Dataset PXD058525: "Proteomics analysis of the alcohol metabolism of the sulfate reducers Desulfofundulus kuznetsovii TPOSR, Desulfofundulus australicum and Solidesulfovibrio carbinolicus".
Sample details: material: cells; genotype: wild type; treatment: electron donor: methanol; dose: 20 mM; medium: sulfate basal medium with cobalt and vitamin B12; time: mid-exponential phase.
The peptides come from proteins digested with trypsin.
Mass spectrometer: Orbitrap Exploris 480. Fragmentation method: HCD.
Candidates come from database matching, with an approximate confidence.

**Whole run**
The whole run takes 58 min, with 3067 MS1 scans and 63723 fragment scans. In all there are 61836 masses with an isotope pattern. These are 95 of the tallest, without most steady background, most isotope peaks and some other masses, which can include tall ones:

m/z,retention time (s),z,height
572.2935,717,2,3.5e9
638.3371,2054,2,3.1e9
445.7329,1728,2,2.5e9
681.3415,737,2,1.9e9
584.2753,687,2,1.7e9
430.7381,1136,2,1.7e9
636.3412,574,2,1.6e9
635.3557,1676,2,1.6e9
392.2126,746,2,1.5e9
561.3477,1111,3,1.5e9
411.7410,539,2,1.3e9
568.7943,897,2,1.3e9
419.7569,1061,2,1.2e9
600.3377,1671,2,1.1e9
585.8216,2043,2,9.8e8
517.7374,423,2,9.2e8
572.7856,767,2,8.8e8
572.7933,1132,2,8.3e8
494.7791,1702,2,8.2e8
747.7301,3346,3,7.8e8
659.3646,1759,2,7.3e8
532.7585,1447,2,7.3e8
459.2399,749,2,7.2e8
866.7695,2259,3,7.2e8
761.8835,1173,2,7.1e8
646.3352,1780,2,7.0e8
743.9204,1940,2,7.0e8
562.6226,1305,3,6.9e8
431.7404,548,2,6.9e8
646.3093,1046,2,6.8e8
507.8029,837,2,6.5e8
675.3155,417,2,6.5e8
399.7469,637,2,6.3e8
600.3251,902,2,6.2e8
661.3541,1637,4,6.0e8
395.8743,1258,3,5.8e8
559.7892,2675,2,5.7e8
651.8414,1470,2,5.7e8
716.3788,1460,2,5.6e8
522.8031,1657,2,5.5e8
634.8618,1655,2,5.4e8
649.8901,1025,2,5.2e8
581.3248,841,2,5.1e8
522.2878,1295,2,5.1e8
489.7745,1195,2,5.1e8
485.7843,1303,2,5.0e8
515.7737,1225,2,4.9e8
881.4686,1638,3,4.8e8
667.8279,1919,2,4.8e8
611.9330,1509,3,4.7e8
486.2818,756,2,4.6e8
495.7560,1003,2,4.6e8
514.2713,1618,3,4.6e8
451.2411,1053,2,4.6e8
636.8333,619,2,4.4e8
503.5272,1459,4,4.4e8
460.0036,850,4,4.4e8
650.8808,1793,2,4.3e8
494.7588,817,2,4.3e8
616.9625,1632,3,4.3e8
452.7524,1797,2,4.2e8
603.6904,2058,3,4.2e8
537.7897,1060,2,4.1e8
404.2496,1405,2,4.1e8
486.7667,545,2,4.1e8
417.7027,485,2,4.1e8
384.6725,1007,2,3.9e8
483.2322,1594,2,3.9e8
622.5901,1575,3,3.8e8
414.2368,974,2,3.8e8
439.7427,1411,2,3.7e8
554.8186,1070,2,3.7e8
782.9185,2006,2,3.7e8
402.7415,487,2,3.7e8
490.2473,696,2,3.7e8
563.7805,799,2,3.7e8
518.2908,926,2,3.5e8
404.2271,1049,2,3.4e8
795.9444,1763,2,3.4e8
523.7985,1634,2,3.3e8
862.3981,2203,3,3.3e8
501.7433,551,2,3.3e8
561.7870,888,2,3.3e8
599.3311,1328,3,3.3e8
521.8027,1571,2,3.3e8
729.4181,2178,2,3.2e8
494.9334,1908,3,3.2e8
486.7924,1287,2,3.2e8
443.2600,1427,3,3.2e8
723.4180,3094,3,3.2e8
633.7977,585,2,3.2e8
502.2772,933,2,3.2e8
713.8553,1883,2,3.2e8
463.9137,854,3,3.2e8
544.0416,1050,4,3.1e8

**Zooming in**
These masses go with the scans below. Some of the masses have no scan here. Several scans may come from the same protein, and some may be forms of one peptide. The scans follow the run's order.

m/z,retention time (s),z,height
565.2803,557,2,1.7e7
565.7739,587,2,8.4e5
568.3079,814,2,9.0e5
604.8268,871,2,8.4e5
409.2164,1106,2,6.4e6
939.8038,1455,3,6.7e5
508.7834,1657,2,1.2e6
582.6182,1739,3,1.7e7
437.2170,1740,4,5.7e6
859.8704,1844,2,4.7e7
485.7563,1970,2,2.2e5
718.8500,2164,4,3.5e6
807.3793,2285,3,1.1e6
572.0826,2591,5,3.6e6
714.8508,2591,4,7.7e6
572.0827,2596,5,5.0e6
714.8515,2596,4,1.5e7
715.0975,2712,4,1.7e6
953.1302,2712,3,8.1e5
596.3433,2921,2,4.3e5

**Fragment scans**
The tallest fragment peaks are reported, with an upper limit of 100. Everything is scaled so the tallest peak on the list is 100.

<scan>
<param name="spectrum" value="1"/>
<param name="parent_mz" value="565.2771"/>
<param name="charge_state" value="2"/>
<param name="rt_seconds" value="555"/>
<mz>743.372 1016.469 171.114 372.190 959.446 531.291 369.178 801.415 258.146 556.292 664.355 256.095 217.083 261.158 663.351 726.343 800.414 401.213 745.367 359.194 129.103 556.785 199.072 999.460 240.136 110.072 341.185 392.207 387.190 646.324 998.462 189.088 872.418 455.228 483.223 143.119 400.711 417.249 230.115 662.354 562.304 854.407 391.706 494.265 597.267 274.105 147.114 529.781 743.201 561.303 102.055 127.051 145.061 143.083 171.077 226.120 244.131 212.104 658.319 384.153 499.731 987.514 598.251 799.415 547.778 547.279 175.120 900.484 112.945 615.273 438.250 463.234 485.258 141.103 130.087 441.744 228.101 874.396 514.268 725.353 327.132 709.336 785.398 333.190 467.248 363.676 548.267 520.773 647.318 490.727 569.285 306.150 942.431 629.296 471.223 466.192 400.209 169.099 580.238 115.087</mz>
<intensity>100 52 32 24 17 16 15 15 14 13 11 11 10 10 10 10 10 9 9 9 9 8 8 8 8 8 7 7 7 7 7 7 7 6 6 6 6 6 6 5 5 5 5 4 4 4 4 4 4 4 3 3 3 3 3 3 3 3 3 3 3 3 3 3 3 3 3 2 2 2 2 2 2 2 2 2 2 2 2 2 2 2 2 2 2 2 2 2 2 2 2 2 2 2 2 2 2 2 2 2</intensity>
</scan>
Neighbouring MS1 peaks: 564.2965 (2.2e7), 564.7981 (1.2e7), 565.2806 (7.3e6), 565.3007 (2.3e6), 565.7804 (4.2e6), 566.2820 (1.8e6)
Plausible peptides:
- IGSEPDNGVNK - 90%
Assignments:
102.055  immonium E
127.051  internal GS-18
129.103  y_1-18
130.087  y_1-17
143.119  a_2
145.061  internal GS
147.114  y_1
171.114  b_2
189.088  internal SE-28
199.072  internal SE-18
217.083  internal SE
240.136  b_3-18
244.131  y_2-17
256.095  internal GSE-18
258.146  b_3
261.158  y_2
274.105  internal GSE
327.132  internal PDN
359.194  a_4
363.676  y_7-17(2+)
369.178  b_4-18
372.190  y_7(2+)
384.153  internal PDNG
387.190  b_4
417.249  y_4
471.223  y_9-18(2+)
483.223  internal PDNGV
499.731  y_10-18(2+)
514.268  y_5-17
531.291  y_5
597.267  internal PDNGVN
629.296  y_6-17
646.324  y_6
726.343  y_7-17
743.372  y_7
854.407  y_8-18
872.418  y_8
942.431  y_9-17
959.446  y_9
998.462  y_10-18
999.460  y_10-18 iso1
1016.469  y_10
Likely co-fragmented peptide: AASVHTVESAR (2+, m/z 564.30): b_2 143.083, y_1 175.120, b_3 230.115, y_3 333.190, y_5 561.303, y_6 662.354, y_7 799.415

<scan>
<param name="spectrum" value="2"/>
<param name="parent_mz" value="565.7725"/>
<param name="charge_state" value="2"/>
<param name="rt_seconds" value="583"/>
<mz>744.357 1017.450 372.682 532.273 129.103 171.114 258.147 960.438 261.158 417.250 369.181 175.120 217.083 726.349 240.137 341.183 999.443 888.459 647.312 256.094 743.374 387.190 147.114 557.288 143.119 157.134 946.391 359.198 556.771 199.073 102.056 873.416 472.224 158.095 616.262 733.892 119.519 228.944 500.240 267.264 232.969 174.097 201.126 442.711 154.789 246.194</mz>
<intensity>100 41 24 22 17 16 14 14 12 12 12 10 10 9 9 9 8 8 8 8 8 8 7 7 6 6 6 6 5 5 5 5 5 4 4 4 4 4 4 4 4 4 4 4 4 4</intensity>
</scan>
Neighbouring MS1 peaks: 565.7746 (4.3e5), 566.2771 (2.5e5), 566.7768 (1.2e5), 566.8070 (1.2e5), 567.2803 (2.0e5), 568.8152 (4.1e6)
Compared with scan 1, this peptide measures about 0.99 Da heavier. Shared peaks include that scan's b_2, b_3, b_4, y_1, y_2 and y_4. Shifted by that mass, divided by the ion's charge: scan 1's y_5 to 532.273, y_6 to 647.312, y_7 to 744.357, y_7(2+) to 372.682, y_9 to 960.438.
Plausible peptides:
- IGSEPDN(deam)GVNK - 99%
Assignments:
102.056  immonium E
129.103  y_1-18
143.119  a_2
147.114  y_1
171.114  b_2
199.073  internal SE-18
217.083  internal SE
240.137  b_3-18
258.147  b_3
261.158  y_2
369.181  b_4-18
372.682  y_7(2+)
387.190  b_4
417.250  y_4
532.273  y_5
556.771  precursor-18(2+)
647.312  y_6
726.349  y_7-18
744.357  y_7
960.438  y_9
999.443  y_10-18
1017.450  y_10

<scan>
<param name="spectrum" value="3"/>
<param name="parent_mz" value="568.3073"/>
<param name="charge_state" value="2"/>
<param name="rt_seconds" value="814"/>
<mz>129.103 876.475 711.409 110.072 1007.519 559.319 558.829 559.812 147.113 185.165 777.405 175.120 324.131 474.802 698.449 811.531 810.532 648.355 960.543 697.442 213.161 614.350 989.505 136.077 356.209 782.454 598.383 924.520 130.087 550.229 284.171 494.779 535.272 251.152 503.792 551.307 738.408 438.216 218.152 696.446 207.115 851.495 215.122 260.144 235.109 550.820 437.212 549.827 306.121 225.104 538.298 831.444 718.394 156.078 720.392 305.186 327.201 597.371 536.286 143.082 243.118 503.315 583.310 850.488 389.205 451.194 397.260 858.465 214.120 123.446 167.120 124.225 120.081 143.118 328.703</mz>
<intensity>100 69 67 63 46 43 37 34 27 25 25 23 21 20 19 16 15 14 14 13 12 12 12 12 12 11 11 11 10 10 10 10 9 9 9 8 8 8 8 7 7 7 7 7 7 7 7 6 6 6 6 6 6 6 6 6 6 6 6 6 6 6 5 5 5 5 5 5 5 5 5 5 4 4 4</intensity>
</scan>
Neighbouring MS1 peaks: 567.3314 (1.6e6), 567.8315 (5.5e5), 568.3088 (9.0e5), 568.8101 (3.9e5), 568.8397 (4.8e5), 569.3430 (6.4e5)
Plausible peptides: unassigned

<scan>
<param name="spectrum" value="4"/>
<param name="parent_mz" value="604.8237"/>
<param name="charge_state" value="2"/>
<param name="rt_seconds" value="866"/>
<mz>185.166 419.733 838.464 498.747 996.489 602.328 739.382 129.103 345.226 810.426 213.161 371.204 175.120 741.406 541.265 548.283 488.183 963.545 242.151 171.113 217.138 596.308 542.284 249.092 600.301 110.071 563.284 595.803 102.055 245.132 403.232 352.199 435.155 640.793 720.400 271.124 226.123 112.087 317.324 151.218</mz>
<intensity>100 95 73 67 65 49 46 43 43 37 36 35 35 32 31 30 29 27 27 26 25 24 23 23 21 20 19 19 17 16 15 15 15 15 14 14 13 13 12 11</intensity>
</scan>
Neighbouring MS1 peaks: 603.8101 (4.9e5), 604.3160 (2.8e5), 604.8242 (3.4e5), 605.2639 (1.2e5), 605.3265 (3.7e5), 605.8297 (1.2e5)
Plausible peptides:
- LVGEAHAADGLR - 95%
Assignments:
102.055  immonium E
110.071  immonium H
112.087  immonium R-17
171.113  internal GL
175.120  y_1
185.166  a_2
213.161  b_2
345.226  y_3
498.747  y_10(2+)
548.283  y_11(2+)
596.308  precursor-17(2+)
602.328  y_6
739.382  y_7
810.426  y_8
996.489  y_10

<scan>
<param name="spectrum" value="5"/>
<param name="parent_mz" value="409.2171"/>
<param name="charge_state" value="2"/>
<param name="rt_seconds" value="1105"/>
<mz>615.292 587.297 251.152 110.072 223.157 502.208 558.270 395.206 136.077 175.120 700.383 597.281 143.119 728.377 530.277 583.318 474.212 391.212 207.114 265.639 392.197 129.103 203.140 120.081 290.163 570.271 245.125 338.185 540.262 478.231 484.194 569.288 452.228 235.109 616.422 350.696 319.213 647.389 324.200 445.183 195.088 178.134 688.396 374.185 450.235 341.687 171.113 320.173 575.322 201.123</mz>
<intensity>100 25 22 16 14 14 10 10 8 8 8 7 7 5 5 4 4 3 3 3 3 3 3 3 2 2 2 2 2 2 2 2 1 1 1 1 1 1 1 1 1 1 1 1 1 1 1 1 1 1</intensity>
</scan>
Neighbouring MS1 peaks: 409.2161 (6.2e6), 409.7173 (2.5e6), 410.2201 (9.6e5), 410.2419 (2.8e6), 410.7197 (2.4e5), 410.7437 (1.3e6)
Plausible peptides:
- HISGYGIA - 99%
Assignments:
110.072  immonium H
136.077  immonium Y
143.119  internal GI-28
171.113  internal GI
201.123  internal IS
203.140  y_2
223.157  a_2
251.152  b_2
320.173  b_3-18
338.185  b_3
395.206  b_4
530.277  a_5
540.262  b_5-18
558.270  b_5
587.297  a_6
597.281  b_6-18
615.292  b_6
700.383  a_7
728.377  b_7

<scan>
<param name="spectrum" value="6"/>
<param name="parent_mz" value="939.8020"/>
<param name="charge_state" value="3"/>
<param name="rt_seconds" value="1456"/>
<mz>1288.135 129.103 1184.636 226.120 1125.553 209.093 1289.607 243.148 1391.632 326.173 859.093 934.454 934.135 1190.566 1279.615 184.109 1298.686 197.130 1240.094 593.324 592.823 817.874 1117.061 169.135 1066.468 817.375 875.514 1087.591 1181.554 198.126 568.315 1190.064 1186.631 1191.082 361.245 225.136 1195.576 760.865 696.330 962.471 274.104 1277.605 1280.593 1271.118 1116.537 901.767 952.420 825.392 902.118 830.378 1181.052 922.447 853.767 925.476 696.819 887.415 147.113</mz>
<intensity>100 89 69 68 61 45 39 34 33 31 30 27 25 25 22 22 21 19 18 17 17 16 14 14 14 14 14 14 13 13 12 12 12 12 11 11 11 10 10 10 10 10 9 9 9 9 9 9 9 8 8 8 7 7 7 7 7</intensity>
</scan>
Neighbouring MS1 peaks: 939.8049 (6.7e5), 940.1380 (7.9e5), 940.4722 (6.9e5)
Plausible peptides:
- NKPVEPTENTGSHQNPPDLSWQTLK - 90%
Assignments:
129.103  y_1-18
147.113  y_1
169.135  internal PV-28
197.130  internal PV
225.136  b_2-18
226.120  b_2-17
243.148  b_2
326.173  internal PVE
361.245  y_3
568.315  b_5
592.823  y_10(2+)
593.324  y_10(2+) iso1
696.330  b_13(2+)
817.375  b_15(2+)
817.874  b_15(2+) iso1
859.093  y_23(3+)
875.514  y_7
934.135  precursor-17(3+)
1087.591  y_9
1116.537  y_20-18(2+)
1125.553  y_20(2+)
1181.052  y_21-18(2+)
1181.554  y_21-17(2+)
1184.636  y_10
1190.064  y_21(2+)
1190.566  y_21(2+) iso1
1271.118  b_23-17(2+)
1279.615  b_23(2+)
1288.135  y_23(2+)
1298.686  y_11
1391.632  b_13

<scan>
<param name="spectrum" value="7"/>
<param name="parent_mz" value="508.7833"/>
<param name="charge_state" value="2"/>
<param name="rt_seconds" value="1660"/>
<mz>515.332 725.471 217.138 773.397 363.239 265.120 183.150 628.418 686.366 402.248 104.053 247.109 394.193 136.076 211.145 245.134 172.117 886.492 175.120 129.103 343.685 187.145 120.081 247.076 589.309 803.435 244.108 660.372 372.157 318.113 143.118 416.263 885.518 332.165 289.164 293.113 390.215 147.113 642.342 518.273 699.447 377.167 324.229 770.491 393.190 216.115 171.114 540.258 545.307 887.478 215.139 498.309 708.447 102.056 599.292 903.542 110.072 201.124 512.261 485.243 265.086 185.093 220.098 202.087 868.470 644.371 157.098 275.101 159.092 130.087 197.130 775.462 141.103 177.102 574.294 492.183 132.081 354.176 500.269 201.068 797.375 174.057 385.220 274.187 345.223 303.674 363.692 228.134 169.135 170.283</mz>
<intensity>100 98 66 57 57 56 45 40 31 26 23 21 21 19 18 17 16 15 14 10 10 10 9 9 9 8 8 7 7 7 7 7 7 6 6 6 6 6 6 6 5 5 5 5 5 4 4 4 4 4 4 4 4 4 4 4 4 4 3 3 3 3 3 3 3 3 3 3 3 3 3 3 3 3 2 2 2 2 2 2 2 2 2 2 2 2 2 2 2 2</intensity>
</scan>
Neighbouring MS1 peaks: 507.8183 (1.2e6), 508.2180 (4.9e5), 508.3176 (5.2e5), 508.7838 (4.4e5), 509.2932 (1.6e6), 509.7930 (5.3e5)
Plausible peptides:
- MDAALVAGLR - 99%
Assignments:
104.053  immonium M
175.120  y_1
228.134  internal VAG
247.076  b_2
318.113  b_3
345.223  y_3
416.263  y_4
498.309  y_5-17
500.269  precursor-17(2+)
515.332  y_5
628.418  y_6
699.447  y_7
770.491  y_8
885.518  y_9

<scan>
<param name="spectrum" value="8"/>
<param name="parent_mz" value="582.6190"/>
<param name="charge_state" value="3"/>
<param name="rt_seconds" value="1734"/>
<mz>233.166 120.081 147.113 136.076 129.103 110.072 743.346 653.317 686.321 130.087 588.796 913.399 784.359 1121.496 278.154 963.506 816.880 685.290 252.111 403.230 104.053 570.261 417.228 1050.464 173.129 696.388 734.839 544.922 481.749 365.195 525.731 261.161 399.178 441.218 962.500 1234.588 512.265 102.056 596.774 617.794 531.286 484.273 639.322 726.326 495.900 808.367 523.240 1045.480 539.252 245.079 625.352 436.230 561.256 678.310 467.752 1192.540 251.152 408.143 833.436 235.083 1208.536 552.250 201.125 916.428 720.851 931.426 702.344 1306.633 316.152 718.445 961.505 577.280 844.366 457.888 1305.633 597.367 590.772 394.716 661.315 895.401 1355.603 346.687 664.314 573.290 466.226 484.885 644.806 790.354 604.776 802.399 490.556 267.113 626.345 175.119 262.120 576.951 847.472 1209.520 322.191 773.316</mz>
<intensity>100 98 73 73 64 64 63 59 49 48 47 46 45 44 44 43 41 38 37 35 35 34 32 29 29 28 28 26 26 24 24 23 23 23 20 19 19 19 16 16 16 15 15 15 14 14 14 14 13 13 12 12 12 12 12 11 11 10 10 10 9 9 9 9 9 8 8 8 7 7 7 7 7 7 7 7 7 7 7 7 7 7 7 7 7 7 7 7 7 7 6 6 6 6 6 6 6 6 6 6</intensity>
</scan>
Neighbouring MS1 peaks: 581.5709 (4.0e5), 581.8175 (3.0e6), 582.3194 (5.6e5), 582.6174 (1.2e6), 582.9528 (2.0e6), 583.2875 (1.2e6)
Plausible peptides:
- LFNHLAHEVDEYMK - 99%
Assignments:
102.056  immonium E
104.053  immonium M
110.072  immonium H
120.081  immonium F
129.103  y_1-18
130.087  y_1-17
136.076  immonium Y
147.113  y_1
233.166  a_2
245.079  internal DE
251.152  internal HL
252.111  internal NH
261.161  b_2
262.120  internal FN
278.154  y_2
322.191  internal HLA
365.195  internal NHL
399.178  internal FNH
408.143  internal DEY
417.228  b_7(2+)
436.230  internal NHLA
441.218  y_3
457.888  y_11(3+)
481.749  b_8(2+)
484.273  a_4
495.900  y_12(3+)
512.265  b_4
525.731  y_8(2+)
531.286  b_9(2+)
544.922  y_13(3+)
552.250  y_4-18
561.256  y_9(2+)
570.261  y_4
576.951  precursor-17(3+)
577.280  precursor-17(3+) iso1
588.796  b_10(2+)
617.794  y_10(2+)
625.352  b_5
644.806  b_11-17(2+)
653.317  b_11(2+)
685.290  y_5
686.321  y_11(2+)
696.388  b_6
726.326  b_12-17(2+)
734.839  b_12(2+)
743.346  y_12(2+)
784.359  y_6
808.367  y_13-17(2+)
816.880  y_13(2+)
833.436  b_7
895.401  y_7-18
913.399  y_7
962.500  b_8
1050.464  y_8
1121.496  y_9
1234.588  y_10
1305.633  b_11
1306.633  b_11 iso1

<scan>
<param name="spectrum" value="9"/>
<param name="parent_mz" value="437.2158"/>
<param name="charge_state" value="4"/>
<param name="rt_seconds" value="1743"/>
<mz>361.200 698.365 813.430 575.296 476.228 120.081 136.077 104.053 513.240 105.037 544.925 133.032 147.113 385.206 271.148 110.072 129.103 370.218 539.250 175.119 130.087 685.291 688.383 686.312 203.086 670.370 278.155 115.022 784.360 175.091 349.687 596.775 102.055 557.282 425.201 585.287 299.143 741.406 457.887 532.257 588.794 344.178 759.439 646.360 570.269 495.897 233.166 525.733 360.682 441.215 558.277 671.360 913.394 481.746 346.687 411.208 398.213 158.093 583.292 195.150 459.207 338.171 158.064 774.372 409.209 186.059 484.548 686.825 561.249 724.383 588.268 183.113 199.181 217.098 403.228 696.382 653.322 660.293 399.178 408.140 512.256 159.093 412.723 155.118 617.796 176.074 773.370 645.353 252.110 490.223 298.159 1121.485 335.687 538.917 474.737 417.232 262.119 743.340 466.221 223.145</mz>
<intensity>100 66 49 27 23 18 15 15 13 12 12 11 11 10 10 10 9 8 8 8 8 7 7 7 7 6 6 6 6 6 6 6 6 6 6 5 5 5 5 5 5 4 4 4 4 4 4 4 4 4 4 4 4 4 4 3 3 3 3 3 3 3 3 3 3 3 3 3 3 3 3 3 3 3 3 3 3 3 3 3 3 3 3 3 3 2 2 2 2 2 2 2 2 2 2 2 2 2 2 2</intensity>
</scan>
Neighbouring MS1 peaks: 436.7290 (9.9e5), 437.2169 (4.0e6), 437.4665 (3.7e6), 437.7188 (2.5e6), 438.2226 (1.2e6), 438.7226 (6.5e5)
The same neutral mass as scan 8, at another charge and at about the same time. The peaks in common include that scan's y_9, y_9(2+), y_10(2+), y_11(2+), y_11(3+), y_12(2+), y_12(3+) and y_13(3+).
Plausible peptides:
- LFNHLAHEVDEYMK - 99%
Assignments:
102.055  immonium E
104.053  immonium M
110.072  immonium H
120.081  immonium F
129.103  y_1-18
130.087  y_1-17
136.077  immonium Y
147.113  y_1
233.166  a_2
278.155  y_2
399.178  internal FNH
408.140  internal DEY
417.232  b_7(2+)
441.215  y_3
457.887  y_11(3+)
481.746  b_8(2+)
495.897  y_12(3+)
512.256  b_4
525.733  y_8(2+)
544.925  y_13(3+)
561.249  y_9(2+)
570.269  y_4
588.794  b_10(2+)
617.796  y_10(2+)
653.322  b_11(2+)
685.291  y_5
686.312  y_11(2+)
696.382  b_6
743.340  y_12(2+)
784.360  y_6
913.394  y_7
1121.485  y_9

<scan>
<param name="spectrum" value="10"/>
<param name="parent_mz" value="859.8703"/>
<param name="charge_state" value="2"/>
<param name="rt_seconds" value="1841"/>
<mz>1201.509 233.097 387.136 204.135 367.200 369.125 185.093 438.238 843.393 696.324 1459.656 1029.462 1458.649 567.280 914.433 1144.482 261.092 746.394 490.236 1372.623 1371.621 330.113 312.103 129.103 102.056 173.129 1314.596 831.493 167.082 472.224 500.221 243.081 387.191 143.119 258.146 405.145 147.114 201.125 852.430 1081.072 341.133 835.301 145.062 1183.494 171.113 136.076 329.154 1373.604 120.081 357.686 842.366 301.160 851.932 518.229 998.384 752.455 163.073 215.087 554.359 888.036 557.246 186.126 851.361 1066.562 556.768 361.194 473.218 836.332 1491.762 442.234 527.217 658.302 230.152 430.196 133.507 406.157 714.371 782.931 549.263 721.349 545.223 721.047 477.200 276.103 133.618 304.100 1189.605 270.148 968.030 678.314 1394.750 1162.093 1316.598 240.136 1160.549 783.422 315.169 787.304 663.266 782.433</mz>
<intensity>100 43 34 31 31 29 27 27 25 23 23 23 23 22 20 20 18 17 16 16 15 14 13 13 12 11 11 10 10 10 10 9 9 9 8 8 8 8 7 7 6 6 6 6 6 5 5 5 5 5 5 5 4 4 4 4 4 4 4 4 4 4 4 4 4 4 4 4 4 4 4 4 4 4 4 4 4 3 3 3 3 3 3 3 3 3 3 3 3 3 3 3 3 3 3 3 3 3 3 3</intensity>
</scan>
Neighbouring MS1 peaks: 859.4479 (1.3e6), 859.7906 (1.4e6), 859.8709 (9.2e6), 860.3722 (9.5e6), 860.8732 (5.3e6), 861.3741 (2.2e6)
Plausible peptides:
- EMSGLGDDAFEEAYGK - 99%
Assignments:
102.056  a_1
120.081  immonium F
129.103  y_1-18
136.076  immonium Y
143.119  internal GL-28
145.062  internal SG
147.114  y_1
171.113  internal GL
186.126  y_2-18
204.135  y_2
233.097  a_2
240.136  internal SGL-18
243.081  b_2-18
258.146  internal SGL
261.092  b_2
276.103  internal MSG
315.169  internal SGLG
330.113  b_3-18
367.200  y_3
387.136  b_4-18
405.145  b_4
438.238  y_4
477.200  internal AFEE
490.236  a_5
500.221  b_5-18
518.229  b_5
557.246  b_6-18
567.280  y_5
678.314  y_6-18
696.324  y_6
787.304  b_8-18
843.393  y_7
851.361  precursor-17(2+)
914.433  y_8
1029.462  y_9
1144.482  y_10
1183.494  y_11-18
1201.509  y_11
1314.596  y_12
1371.621  y_13
1372.623  y_13 iso1
1458.649  y_14
1459.656  y_14 iso1

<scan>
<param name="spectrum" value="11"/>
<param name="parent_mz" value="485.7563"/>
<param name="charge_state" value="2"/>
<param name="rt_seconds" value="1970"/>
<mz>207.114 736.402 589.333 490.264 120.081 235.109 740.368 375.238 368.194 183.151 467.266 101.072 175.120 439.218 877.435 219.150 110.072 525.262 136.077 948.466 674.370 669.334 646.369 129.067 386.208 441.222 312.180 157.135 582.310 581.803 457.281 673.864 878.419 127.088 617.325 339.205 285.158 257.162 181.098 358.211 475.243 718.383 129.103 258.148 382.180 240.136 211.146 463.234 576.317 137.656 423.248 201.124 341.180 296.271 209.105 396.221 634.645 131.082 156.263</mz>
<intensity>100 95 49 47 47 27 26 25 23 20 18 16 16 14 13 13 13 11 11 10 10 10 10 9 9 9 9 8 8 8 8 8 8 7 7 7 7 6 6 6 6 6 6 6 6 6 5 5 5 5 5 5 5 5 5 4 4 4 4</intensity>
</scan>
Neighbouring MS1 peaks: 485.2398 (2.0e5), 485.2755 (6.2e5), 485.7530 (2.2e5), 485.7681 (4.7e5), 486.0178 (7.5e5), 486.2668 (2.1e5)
Plausible peptides:
- SFFVDLSR - 80%
- other - 20%
Assignments:
120.081  immonium F
175.120  y_1
201.124  internal LS
207.114  a_2
235.109  b_2
358.211  y_3-17
375.238  y_3
382.180  b_3
463.234  b_4-18
490.264  y_4
589.333  y_5
718.383  y_6-18
736.402  y_6
Likely co-fragmented peptide: GAGPTPILALTAHALDEHR (4+, m/z 485.77): b_2 129.067, y_2 312.180, y_3 441.222, y_5 669.334, y_6 740.368, y_7 877.435, y_8 948.466

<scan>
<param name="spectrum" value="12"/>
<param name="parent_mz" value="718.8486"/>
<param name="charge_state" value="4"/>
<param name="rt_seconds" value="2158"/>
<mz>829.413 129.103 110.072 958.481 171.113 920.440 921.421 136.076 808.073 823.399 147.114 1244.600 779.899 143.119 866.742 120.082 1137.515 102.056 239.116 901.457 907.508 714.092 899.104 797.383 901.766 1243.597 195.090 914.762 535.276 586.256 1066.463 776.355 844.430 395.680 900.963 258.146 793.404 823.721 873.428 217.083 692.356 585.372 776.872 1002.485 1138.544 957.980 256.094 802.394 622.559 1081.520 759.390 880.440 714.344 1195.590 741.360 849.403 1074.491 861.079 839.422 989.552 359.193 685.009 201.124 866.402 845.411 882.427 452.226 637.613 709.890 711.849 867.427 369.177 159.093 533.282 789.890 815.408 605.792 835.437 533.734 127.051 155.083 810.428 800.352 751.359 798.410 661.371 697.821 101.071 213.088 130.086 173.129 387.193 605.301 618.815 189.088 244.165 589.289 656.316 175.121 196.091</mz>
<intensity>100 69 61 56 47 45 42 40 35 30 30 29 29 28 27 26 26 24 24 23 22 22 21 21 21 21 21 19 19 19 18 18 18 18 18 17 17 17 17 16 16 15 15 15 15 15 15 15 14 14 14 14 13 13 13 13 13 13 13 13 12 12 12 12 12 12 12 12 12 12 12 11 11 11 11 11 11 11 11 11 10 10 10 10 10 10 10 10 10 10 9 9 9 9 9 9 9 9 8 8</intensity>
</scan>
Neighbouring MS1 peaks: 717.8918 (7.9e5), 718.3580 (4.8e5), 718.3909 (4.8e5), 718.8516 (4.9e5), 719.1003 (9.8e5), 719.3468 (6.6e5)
Against scan 1, this peptide measures about 1742.83 Da heavier. Shared peaks include scan 1's b_2, b_3, b_4 and y_1. Shifted by that mass, divided by the ion's charge: scan 1's y_7(2+) to 1243.597 (y_21(2+) here).
Plausible peptides:
- IGSEPDNGVNKLFNHLAHEVDEYM(ox)K - 90%
Assignments:
102.056  immonium E
110.072  immonium H
120.082  immonium F
129.103  y_1-18
130.086  y_1-17
136.076  immonium Y
143.119  a_2
147.114  y_1
171.113  b_2
258.146  b_3
359.193  a_4
369.177  b_4-18
387.193  b_4
533.734  y_8(2+)
586.256  y_4
714.344  precursor-18(4+)
751.359  y_12(2+)
800.352  y_6
829.413  y_21(3+)
920.440  y_24(3+)
1002.485  y_16(2+)
1066.463  y_8
1137.515  y_9
1243.597  y_21(2+)

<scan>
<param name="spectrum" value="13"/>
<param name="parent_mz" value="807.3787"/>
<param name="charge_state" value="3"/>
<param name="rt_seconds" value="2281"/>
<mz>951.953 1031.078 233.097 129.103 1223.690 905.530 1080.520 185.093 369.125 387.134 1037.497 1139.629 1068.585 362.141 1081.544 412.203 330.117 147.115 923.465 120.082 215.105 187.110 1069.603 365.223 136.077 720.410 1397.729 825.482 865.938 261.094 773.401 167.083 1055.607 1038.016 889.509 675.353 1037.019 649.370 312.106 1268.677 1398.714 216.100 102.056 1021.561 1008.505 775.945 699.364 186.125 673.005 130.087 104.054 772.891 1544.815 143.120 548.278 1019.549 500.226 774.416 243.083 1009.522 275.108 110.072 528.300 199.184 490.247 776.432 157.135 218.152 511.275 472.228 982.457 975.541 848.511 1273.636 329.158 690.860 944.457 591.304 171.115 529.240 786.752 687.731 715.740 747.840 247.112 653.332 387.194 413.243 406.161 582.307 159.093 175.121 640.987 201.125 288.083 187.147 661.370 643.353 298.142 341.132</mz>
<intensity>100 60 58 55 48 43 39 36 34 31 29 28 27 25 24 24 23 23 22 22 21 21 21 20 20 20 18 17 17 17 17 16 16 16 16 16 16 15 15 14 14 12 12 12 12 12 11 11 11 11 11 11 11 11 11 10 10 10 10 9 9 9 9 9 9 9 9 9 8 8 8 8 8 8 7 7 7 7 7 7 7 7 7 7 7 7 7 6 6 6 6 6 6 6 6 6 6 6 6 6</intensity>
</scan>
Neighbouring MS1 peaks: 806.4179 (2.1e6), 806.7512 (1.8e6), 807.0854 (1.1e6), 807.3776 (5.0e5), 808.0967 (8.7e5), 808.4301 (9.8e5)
Against scan 10, this peptide measures about 701.39 Da heavier. Shared peaks include scan 10's b_2 and y_1. Shifted by that mass: scan 10's y_2 to 905.530 (y_9 here), y_3 to 1068.585 (y_10 here), y_4 to 1139.629 (y_11 here), y_5 to 1268.677 (y_12 here), y_6 to 1397.729 (y_13 here).
Plausible peptides:
- EMSGLGDDAFEEAYGKAGNIFAK - 99%
Assignments:
102.056  a_1
104.054  immonium M
120.082  immonium F
129.103  y_1-18
130.087  y_1-17
136.077  immonium Y
143.120  internal GL-28
147.115  y_1
171.115  internal GL
186.125  internal GK
201.125  y_2-17
218.152  y_2
233.097  a_2
243.083  b_2-18
261.094  b_2
330.117  b_3-18
365.223  y_3
387.134  b_4-18
500.226  b_5-18
649.370  y_6
690.860  y_13-17(2+)
699.364  y_13(2+)
720.410  y_7
772.891  y_14(2+)
848.511  y_8
865.938  y_16(2+)
905.530  y_9
951.953  y_18(2+)
1008.505  y_19(2+)
1037.019  y_20(2+)
1068.585  y_10
1080.520  y_21(2+)
1139.629  y_11
1268.677  y_12
1397.729  y_13
1544.815  y_14

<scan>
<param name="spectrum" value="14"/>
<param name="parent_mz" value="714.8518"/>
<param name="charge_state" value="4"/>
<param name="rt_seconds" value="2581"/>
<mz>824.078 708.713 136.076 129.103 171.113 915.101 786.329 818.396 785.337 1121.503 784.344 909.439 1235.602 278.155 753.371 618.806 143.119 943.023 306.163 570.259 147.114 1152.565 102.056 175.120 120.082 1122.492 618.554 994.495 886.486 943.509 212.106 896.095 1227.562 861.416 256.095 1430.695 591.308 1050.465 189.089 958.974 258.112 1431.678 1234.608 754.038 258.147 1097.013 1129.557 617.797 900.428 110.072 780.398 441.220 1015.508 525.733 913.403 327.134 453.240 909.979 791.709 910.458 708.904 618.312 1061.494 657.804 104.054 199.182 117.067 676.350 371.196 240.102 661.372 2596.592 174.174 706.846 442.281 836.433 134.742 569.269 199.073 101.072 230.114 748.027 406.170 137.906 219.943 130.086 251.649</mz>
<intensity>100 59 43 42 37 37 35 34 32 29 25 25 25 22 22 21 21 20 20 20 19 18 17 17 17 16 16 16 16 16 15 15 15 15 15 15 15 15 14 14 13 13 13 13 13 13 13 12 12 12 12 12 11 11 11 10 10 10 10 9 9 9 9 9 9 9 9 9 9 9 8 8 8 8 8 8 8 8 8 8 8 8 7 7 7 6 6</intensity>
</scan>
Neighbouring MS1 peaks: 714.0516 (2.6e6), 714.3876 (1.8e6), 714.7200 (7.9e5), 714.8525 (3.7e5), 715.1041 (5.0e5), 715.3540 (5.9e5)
Compared with scan 12, this peptide measures about 15.99 Da lighter. The peaks in common include that scan's b_2, b_3 and y_1. Shifted by that mass, divided by the ion's charge: scan 12's y_4 to 570.259, y_8 to 1050.465, y_8(2+) to 525.733, y_9 to 1121.503, y_16(2+) to 994.495.
Plausible peptides:
- IGSEPDNGVNKLFNHLAHEVDEYMK - 99%
Assignments:
102.056  immonium E
104.054  immonium M
110.072  immonium H
120.082  immonium F
129.103  y_1-18
130.086  y_1-17
136.076  immonium Y
143.119  a_2
147.114  y_1
171.113  b_2
258.147  b_3
278.155  y_2
327.134  internal PDN
441.220  y_3
525.733  y_8(2+)
570.259  y_4
617.797  y_10(2+)
753.371  y_19(3+)
791.709  y_20(3+)
824.078  y_21(3+)
896.095  y_23(3+)
913.403  y_7
915.101  y_24(3+)
994.495  y_16(2+)
1050.465  y_8
1121.503  y_9
1129.557  y_19(2+)
1235.602  y_21(2+)

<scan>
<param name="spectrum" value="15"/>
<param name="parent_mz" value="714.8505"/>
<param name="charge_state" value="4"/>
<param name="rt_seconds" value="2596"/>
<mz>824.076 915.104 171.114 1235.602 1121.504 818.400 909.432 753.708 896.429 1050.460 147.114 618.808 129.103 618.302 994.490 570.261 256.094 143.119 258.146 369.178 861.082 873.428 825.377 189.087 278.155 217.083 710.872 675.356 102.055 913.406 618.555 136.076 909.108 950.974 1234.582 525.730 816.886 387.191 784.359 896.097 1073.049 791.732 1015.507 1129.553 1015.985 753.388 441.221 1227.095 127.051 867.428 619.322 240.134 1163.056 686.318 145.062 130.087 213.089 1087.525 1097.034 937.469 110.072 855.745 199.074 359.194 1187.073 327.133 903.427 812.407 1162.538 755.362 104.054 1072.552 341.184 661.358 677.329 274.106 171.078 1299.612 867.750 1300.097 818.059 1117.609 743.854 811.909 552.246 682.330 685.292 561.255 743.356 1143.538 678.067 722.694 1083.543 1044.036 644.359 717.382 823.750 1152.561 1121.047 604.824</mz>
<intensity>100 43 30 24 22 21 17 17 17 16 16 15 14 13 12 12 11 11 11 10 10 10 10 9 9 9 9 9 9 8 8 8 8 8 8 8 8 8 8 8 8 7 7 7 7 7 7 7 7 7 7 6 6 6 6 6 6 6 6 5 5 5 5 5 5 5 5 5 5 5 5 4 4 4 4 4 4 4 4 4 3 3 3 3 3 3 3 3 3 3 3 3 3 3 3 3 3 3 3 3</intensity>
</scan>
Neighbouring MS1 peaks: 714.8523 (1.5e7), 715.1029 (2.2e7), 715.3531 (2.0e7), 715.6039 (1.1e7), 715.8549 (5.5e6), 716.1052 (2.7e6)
Same precursor as scan 14 and at about the same time. The peaks in common include that scan's y_9, y_16(2+), y_19(2+), y_19(3+), y_21(2+), y_21(3+), y_23(3+) and y_24(3+).
Plausible peptides:
- IGSEPDNGVNKLFNHLAHEVDEYMK - 99%
Assignments:
102.055  immonium E
104.054  immonium M
110.072  immonium H
127.051  internal GS-18
129.103  y_1-18
130.087  y_1-17
136.076  immonium Y
143.119  a_2
145.062  internal GS
147.114  y_1
171.114  b_2
189.087  internal SE-28
199.074  internal SE-18
213.089  internal PD
217.083  internal SE
240.134  b_3-18
256.094  internal GSE-18
258.146  b_3
274.106  internal GSE
278.155  y_2
327.133  internal PDN
359.194  a_4
369.178  b_4-18
387.191  b_4
441.221  y_3
525.730  y_8(2+)
552.246  y_4-18
561.255  y_9(2+)
570.261  y_4
677.329  y_11-18(2+)
685.292  y_5
686.318  y_11(2+)
743.356  y_12(2+)
743.854  y_12(2+) iso1
753.388  y_19(3+)
784.359  y_6
791.732  y_20(3+)
811.909  b_15(2+)
812.407  b_15(2+) iso1
816.886  y_13(2+)
824.076  y_21(3+)
873.428  y_14(2+)
896.097  y_23(3+)
896.429  y_23(3+) iso1
913.406  y_7
915.104  y_24(3+)
937.469  y_15(2+)
994.490  y_16(2+)
1044.036  y_17(2+)
1050.460  y_8
1072.552  y_18(2+)
1073.049  y_18(2+) iso1
1121.047  y_19-17(2+)
1121.504  y_9
1129.553  y_19(2+)
1187.073  y_20(2+)
1227.095  y_21-17(2+)
1234.582  y_10
1235.602  y_21(2+)
1300.097  y_22(2+)

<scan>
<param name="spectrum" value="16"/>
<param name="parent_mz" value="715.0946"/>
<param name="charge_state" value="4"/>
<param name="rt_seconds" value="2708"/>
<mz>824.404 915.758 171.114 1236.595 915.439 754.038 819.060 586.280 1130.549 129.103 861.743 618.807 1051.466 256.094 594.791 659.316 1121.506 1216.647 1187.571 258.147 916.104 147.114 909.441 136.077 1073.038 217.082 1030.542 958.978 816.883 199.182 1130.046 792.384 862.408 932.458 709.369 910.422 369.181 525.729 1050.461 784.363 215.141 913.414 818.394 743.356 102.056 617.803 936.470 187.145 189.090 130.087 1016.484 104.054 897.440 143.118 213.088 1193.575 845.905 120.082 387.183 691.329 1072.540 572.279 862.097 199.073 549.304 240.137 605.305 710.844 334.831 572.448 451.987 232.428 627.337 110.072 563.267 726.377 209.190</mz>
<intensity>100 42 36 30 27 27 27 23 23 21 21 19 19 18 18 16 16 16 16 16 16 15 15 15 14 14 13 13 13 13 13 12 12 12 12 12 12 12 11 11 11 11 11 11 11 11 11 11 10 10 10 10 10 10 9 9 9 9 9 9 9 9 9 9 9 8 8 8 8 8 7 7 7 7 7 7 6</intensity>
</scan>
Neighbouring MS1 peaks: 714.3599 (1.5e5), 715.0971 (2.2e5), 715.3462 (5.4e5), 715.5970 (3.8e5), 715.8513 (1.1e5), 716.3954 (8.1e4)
Compared with scan 14, the neutral mass is about 0.97 Da heavier. The peaks in common include that scan's b_2, b_3, y_1, y_7, y_8, y_8(2+), y_9 and y_10(2+). Shifted by that mass, divided by the ion's charge: that scan's y_19(2+) to 1130.046, y_21(3+) to 824.404, y_24(3+) to 915.439.
Plausible peptides:
- IGSEPDN(deam)GVNKLFNHLAHEVDEYMK - 75%
- IGSEPDNGVN(deam)KLFNHLAHEVDEYMK - 20%
Assignments, taking the likeliest candidate:
102.056  immonium E
104.054  immonium M
110.072  immonium H
120.082  immonium F
129.103  y_1-18
130.087  y_1-17
136.077  immonium Y
143.118  a_2
147.114  y_1
171.114  b_2
240.137  b_3-18
258.147  b_3
369.181  b_4-18
387.183  b_4
525.729  y_8(2+)
617.803  y_10(2+)
710.844  precursor-17(4+)
743.356  y_12(2+)
784.363  y_6
816.883  y_13(2+)
824.404  y_21(3+)
913.414  y_7
915.439  y_24(3+)
1050.461  y_8
1072.540  y_18(2+)
1073.038  y_18(2+) iso1
1121.506  y_9
1130.046  y_19(2+)
1130.549  y_19(2+) iso1
1187.571  y_20(2+)

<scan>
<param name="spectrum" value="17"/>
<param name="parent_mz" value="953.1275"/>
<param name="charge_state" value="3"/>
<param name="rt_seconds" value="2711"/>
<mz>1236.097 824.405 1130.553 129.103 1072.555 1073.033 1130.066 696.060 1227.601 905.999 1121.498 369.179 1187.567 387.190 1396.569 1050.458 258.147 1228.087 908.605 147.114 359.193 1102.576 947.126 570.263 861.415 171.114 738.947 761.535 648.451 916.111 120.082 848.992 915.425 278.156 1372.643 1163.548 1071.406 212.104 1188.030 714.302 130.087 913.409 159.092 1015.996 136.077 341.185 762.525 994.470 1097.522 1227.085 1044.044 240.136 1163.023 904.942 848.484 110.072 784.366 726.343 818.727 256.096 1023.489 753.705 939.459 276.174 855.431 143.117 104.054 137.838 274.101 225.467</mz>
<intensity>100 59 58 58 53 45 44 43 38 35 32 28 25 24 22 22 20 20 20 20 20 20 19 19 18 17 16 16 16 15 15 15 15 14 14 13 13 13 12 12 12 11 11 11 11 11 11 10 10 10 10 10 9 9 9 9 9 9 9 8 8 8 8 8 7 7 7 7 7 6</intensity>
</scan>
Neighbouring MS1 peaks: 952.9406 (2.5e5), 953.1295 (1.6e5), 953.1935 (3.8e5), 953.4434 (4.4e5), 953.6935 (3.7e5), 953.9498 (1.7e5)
Relative to scan 14, the neutral mass is about 0.98 Da heavier. Shared peaks include scan 14's b_2, b_3, y_1, y_2, y_4, y_7, y_8 and y_9. Shifted by that mass, divided by the ion's charge: that scan's y_19(2+) to 1130.066, y_21(2+) to 1236.097.
Plausible peptides:
- IGSEPDN(deam)GVNKLFNHLAHEVDEYMK - 90%
Assignments:
104.054  immonium M
110.072  immonium H
120.082  immonium F
129.103  y_1-18
130.087  y_1-17
136.077  immonium Y
143.117  a_2
147.114  y_1
171.114  b_2
240.136  b_3-18
258.147  b_3
278.156  y_2
359.193  a_4
369.179  b_4-18
387.190  b_4
570.263  y_4
714.302  b_7
784.366  y_6
913.409  y_7
947.126  precursor-18(3+)
1044.044  y_17(2+)
1050.458  y_8
1072.555  y_18(2+)
1121.498  y_9
1130.066  y_19(2+)
1187.567  y_20(2+)
1227.085  y_21-18(2+)
1227.601  y_21-17(2+)
1236.097  y_21(2+)
1372.643  y_24(2+)

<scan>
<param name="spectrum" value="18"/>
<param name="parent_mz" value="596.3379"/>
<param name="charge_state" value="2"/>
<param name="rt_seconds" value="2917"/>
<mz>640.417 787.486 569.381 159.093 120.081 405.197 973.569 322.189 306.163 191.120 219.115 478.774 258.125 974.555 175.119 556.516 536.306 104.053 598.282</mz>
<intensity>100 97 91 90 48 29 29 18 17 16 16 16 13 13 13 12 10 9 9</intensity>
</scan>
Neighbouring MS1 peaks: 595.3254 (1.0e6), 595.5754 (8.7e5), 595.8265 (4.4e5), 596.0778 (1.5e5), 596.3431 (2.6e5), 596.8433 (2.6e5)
Plausible peptides:
- FAWFAPLLAR - 99%
Assignments:
120.081  immonium F
159.093  immonium W
175.119  y_1
191.120  a_2
219.115  b_2
258.125  internal AW
405.197  b_3
478.774  y_8-17(2+)
569.381  y_5
640.417  y_6
787.486  y_7
973.569  y_8

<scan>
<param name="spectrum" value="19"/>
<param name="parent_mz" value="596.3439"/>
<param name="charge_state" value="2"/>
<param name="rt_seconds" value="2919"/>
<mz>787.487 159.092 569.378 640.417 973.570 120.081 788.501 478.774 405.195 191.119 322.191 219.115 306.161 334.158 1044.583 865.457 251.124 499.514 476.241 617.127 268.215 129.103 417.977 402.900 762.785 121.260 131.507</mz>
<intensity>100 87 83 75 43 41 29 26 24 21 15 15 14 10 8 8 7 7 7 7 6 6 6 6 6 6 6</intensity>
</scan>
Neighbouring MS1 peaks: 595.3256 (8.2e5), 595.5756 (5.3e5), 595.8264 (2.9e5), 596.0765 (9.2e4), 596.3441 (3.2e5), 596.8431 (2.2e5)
Same precursor as scan 18 and at about the same time. Recurring here: that scan's b_2, b_3, y_5, y_6, y_7 and y_8.
Plausible peptides:
- FAWFAPLLAR - 99%
Assignments:
120.081  immonium F
159.092  immonium W
191.119  a_2
219.115  b_2
306.161  internal WF-28
334.158  internal WF
405.195  b_3
478.774  y_8-17(2+)
569.378  y_5
640.417  y_6
787.487  y_7
973.570  y_8

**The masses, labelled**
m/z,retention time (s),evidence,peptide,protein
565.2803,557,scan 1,IGSEPDNGVNK,Uncharacterized protein (A0A4V0YQS3)
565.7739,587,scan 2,IGSEPDN(deam)GVNK,Uncharacterized protein (A0A4V0YQS3)
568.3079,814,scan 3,unknown,-
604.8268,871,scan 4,LVGEAHAADGLR,dsdA
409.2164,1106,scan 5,HISGYGIA,Uncharacterized protein (A0A4V0YQS3)
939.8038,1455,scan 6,NKPVEPTENTGSHQNPPDLSWQTLK,Formate dehydrogenase (A0A4P6HJU4)
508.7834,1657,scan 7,MDAALVAGLR,dsdA
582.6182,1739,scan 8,LFNHLAHEVDEYMK,Uncharacterized protein (A0A4V0YQS3)
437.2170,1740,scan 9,LFNHLAHEVDEYMK,Uncharacterized protein (A0A4V0YQS3)
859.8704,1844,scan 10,EMSGLGDDAFEEAYGK,Uncharacterized protein (A0A4V0YQS3)
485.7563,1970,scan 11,SFFVDLSR (uncertain),"Formate dehydrogenase (A0A4P6HJU4), if the peptide is right"
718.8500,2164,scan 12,IGSEPDNGVNKLFNHLAHEVDEYM(ox)K,Uncharacterized protein (A0A4V0YQS3)
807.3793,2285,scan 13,EMSGLGDDAFEEAYGKAGNIFAK,Uncharacterized protein (A0A4V0YQS3)
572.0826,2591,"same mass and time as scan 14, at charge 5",IGSEPDNGVNKLFNHLAHEVDEYMK,Uncharacterized protein (A0A4V0YQS3)
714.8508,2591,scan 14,IGSEPDNGVNKLFNHLAHEVDEYMK,Uncharacterized protein (A0A4V0YQS3)
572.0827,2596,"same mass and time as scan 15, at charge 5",IGSEPDNGVNKLFNHLAHEVDEYMK,Uncharacterized protein (A0A4V0YQS3)
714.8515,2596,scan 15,IGSEPDNGVNKLFNHLAHEVDEYMK,Uncharacterized protein (A0A4V0YQS3)
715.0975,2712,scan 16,IGSEPDN(deam)GVNKLFNHLAHEVDEYMK (site uncertain),Uncharacterized protein (A0A4V0YQS3)
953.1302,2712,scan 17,IGSEPDN(deam)GVNKLFNHLAHEVDEYMK,Uncharacterized protein (A0A4V0YQS3)
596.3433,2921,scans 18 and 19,FAWFAPLLAR,dsdA

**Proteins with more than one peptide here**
- Scans 1, 2, 5, 8, 9, 10, 12, 13, 14, 15, 16 and 17: 6 peptides of Uncharacterized protein (C3Y92_08715, A0A4V0YQS3, Solidesulfovibrio carbinolicus). These scans cover residues 31-86 of its 86 residues.
- Scans 4, 7, 18 and 19: 3 peptides of Probable D-serine dehydratase (dsdA, A0A4V0YQQ7, Solidesulfovibrio carbinolicus). These scans cover residues 1-10, 46-55 and 361-372 of its 430 residues.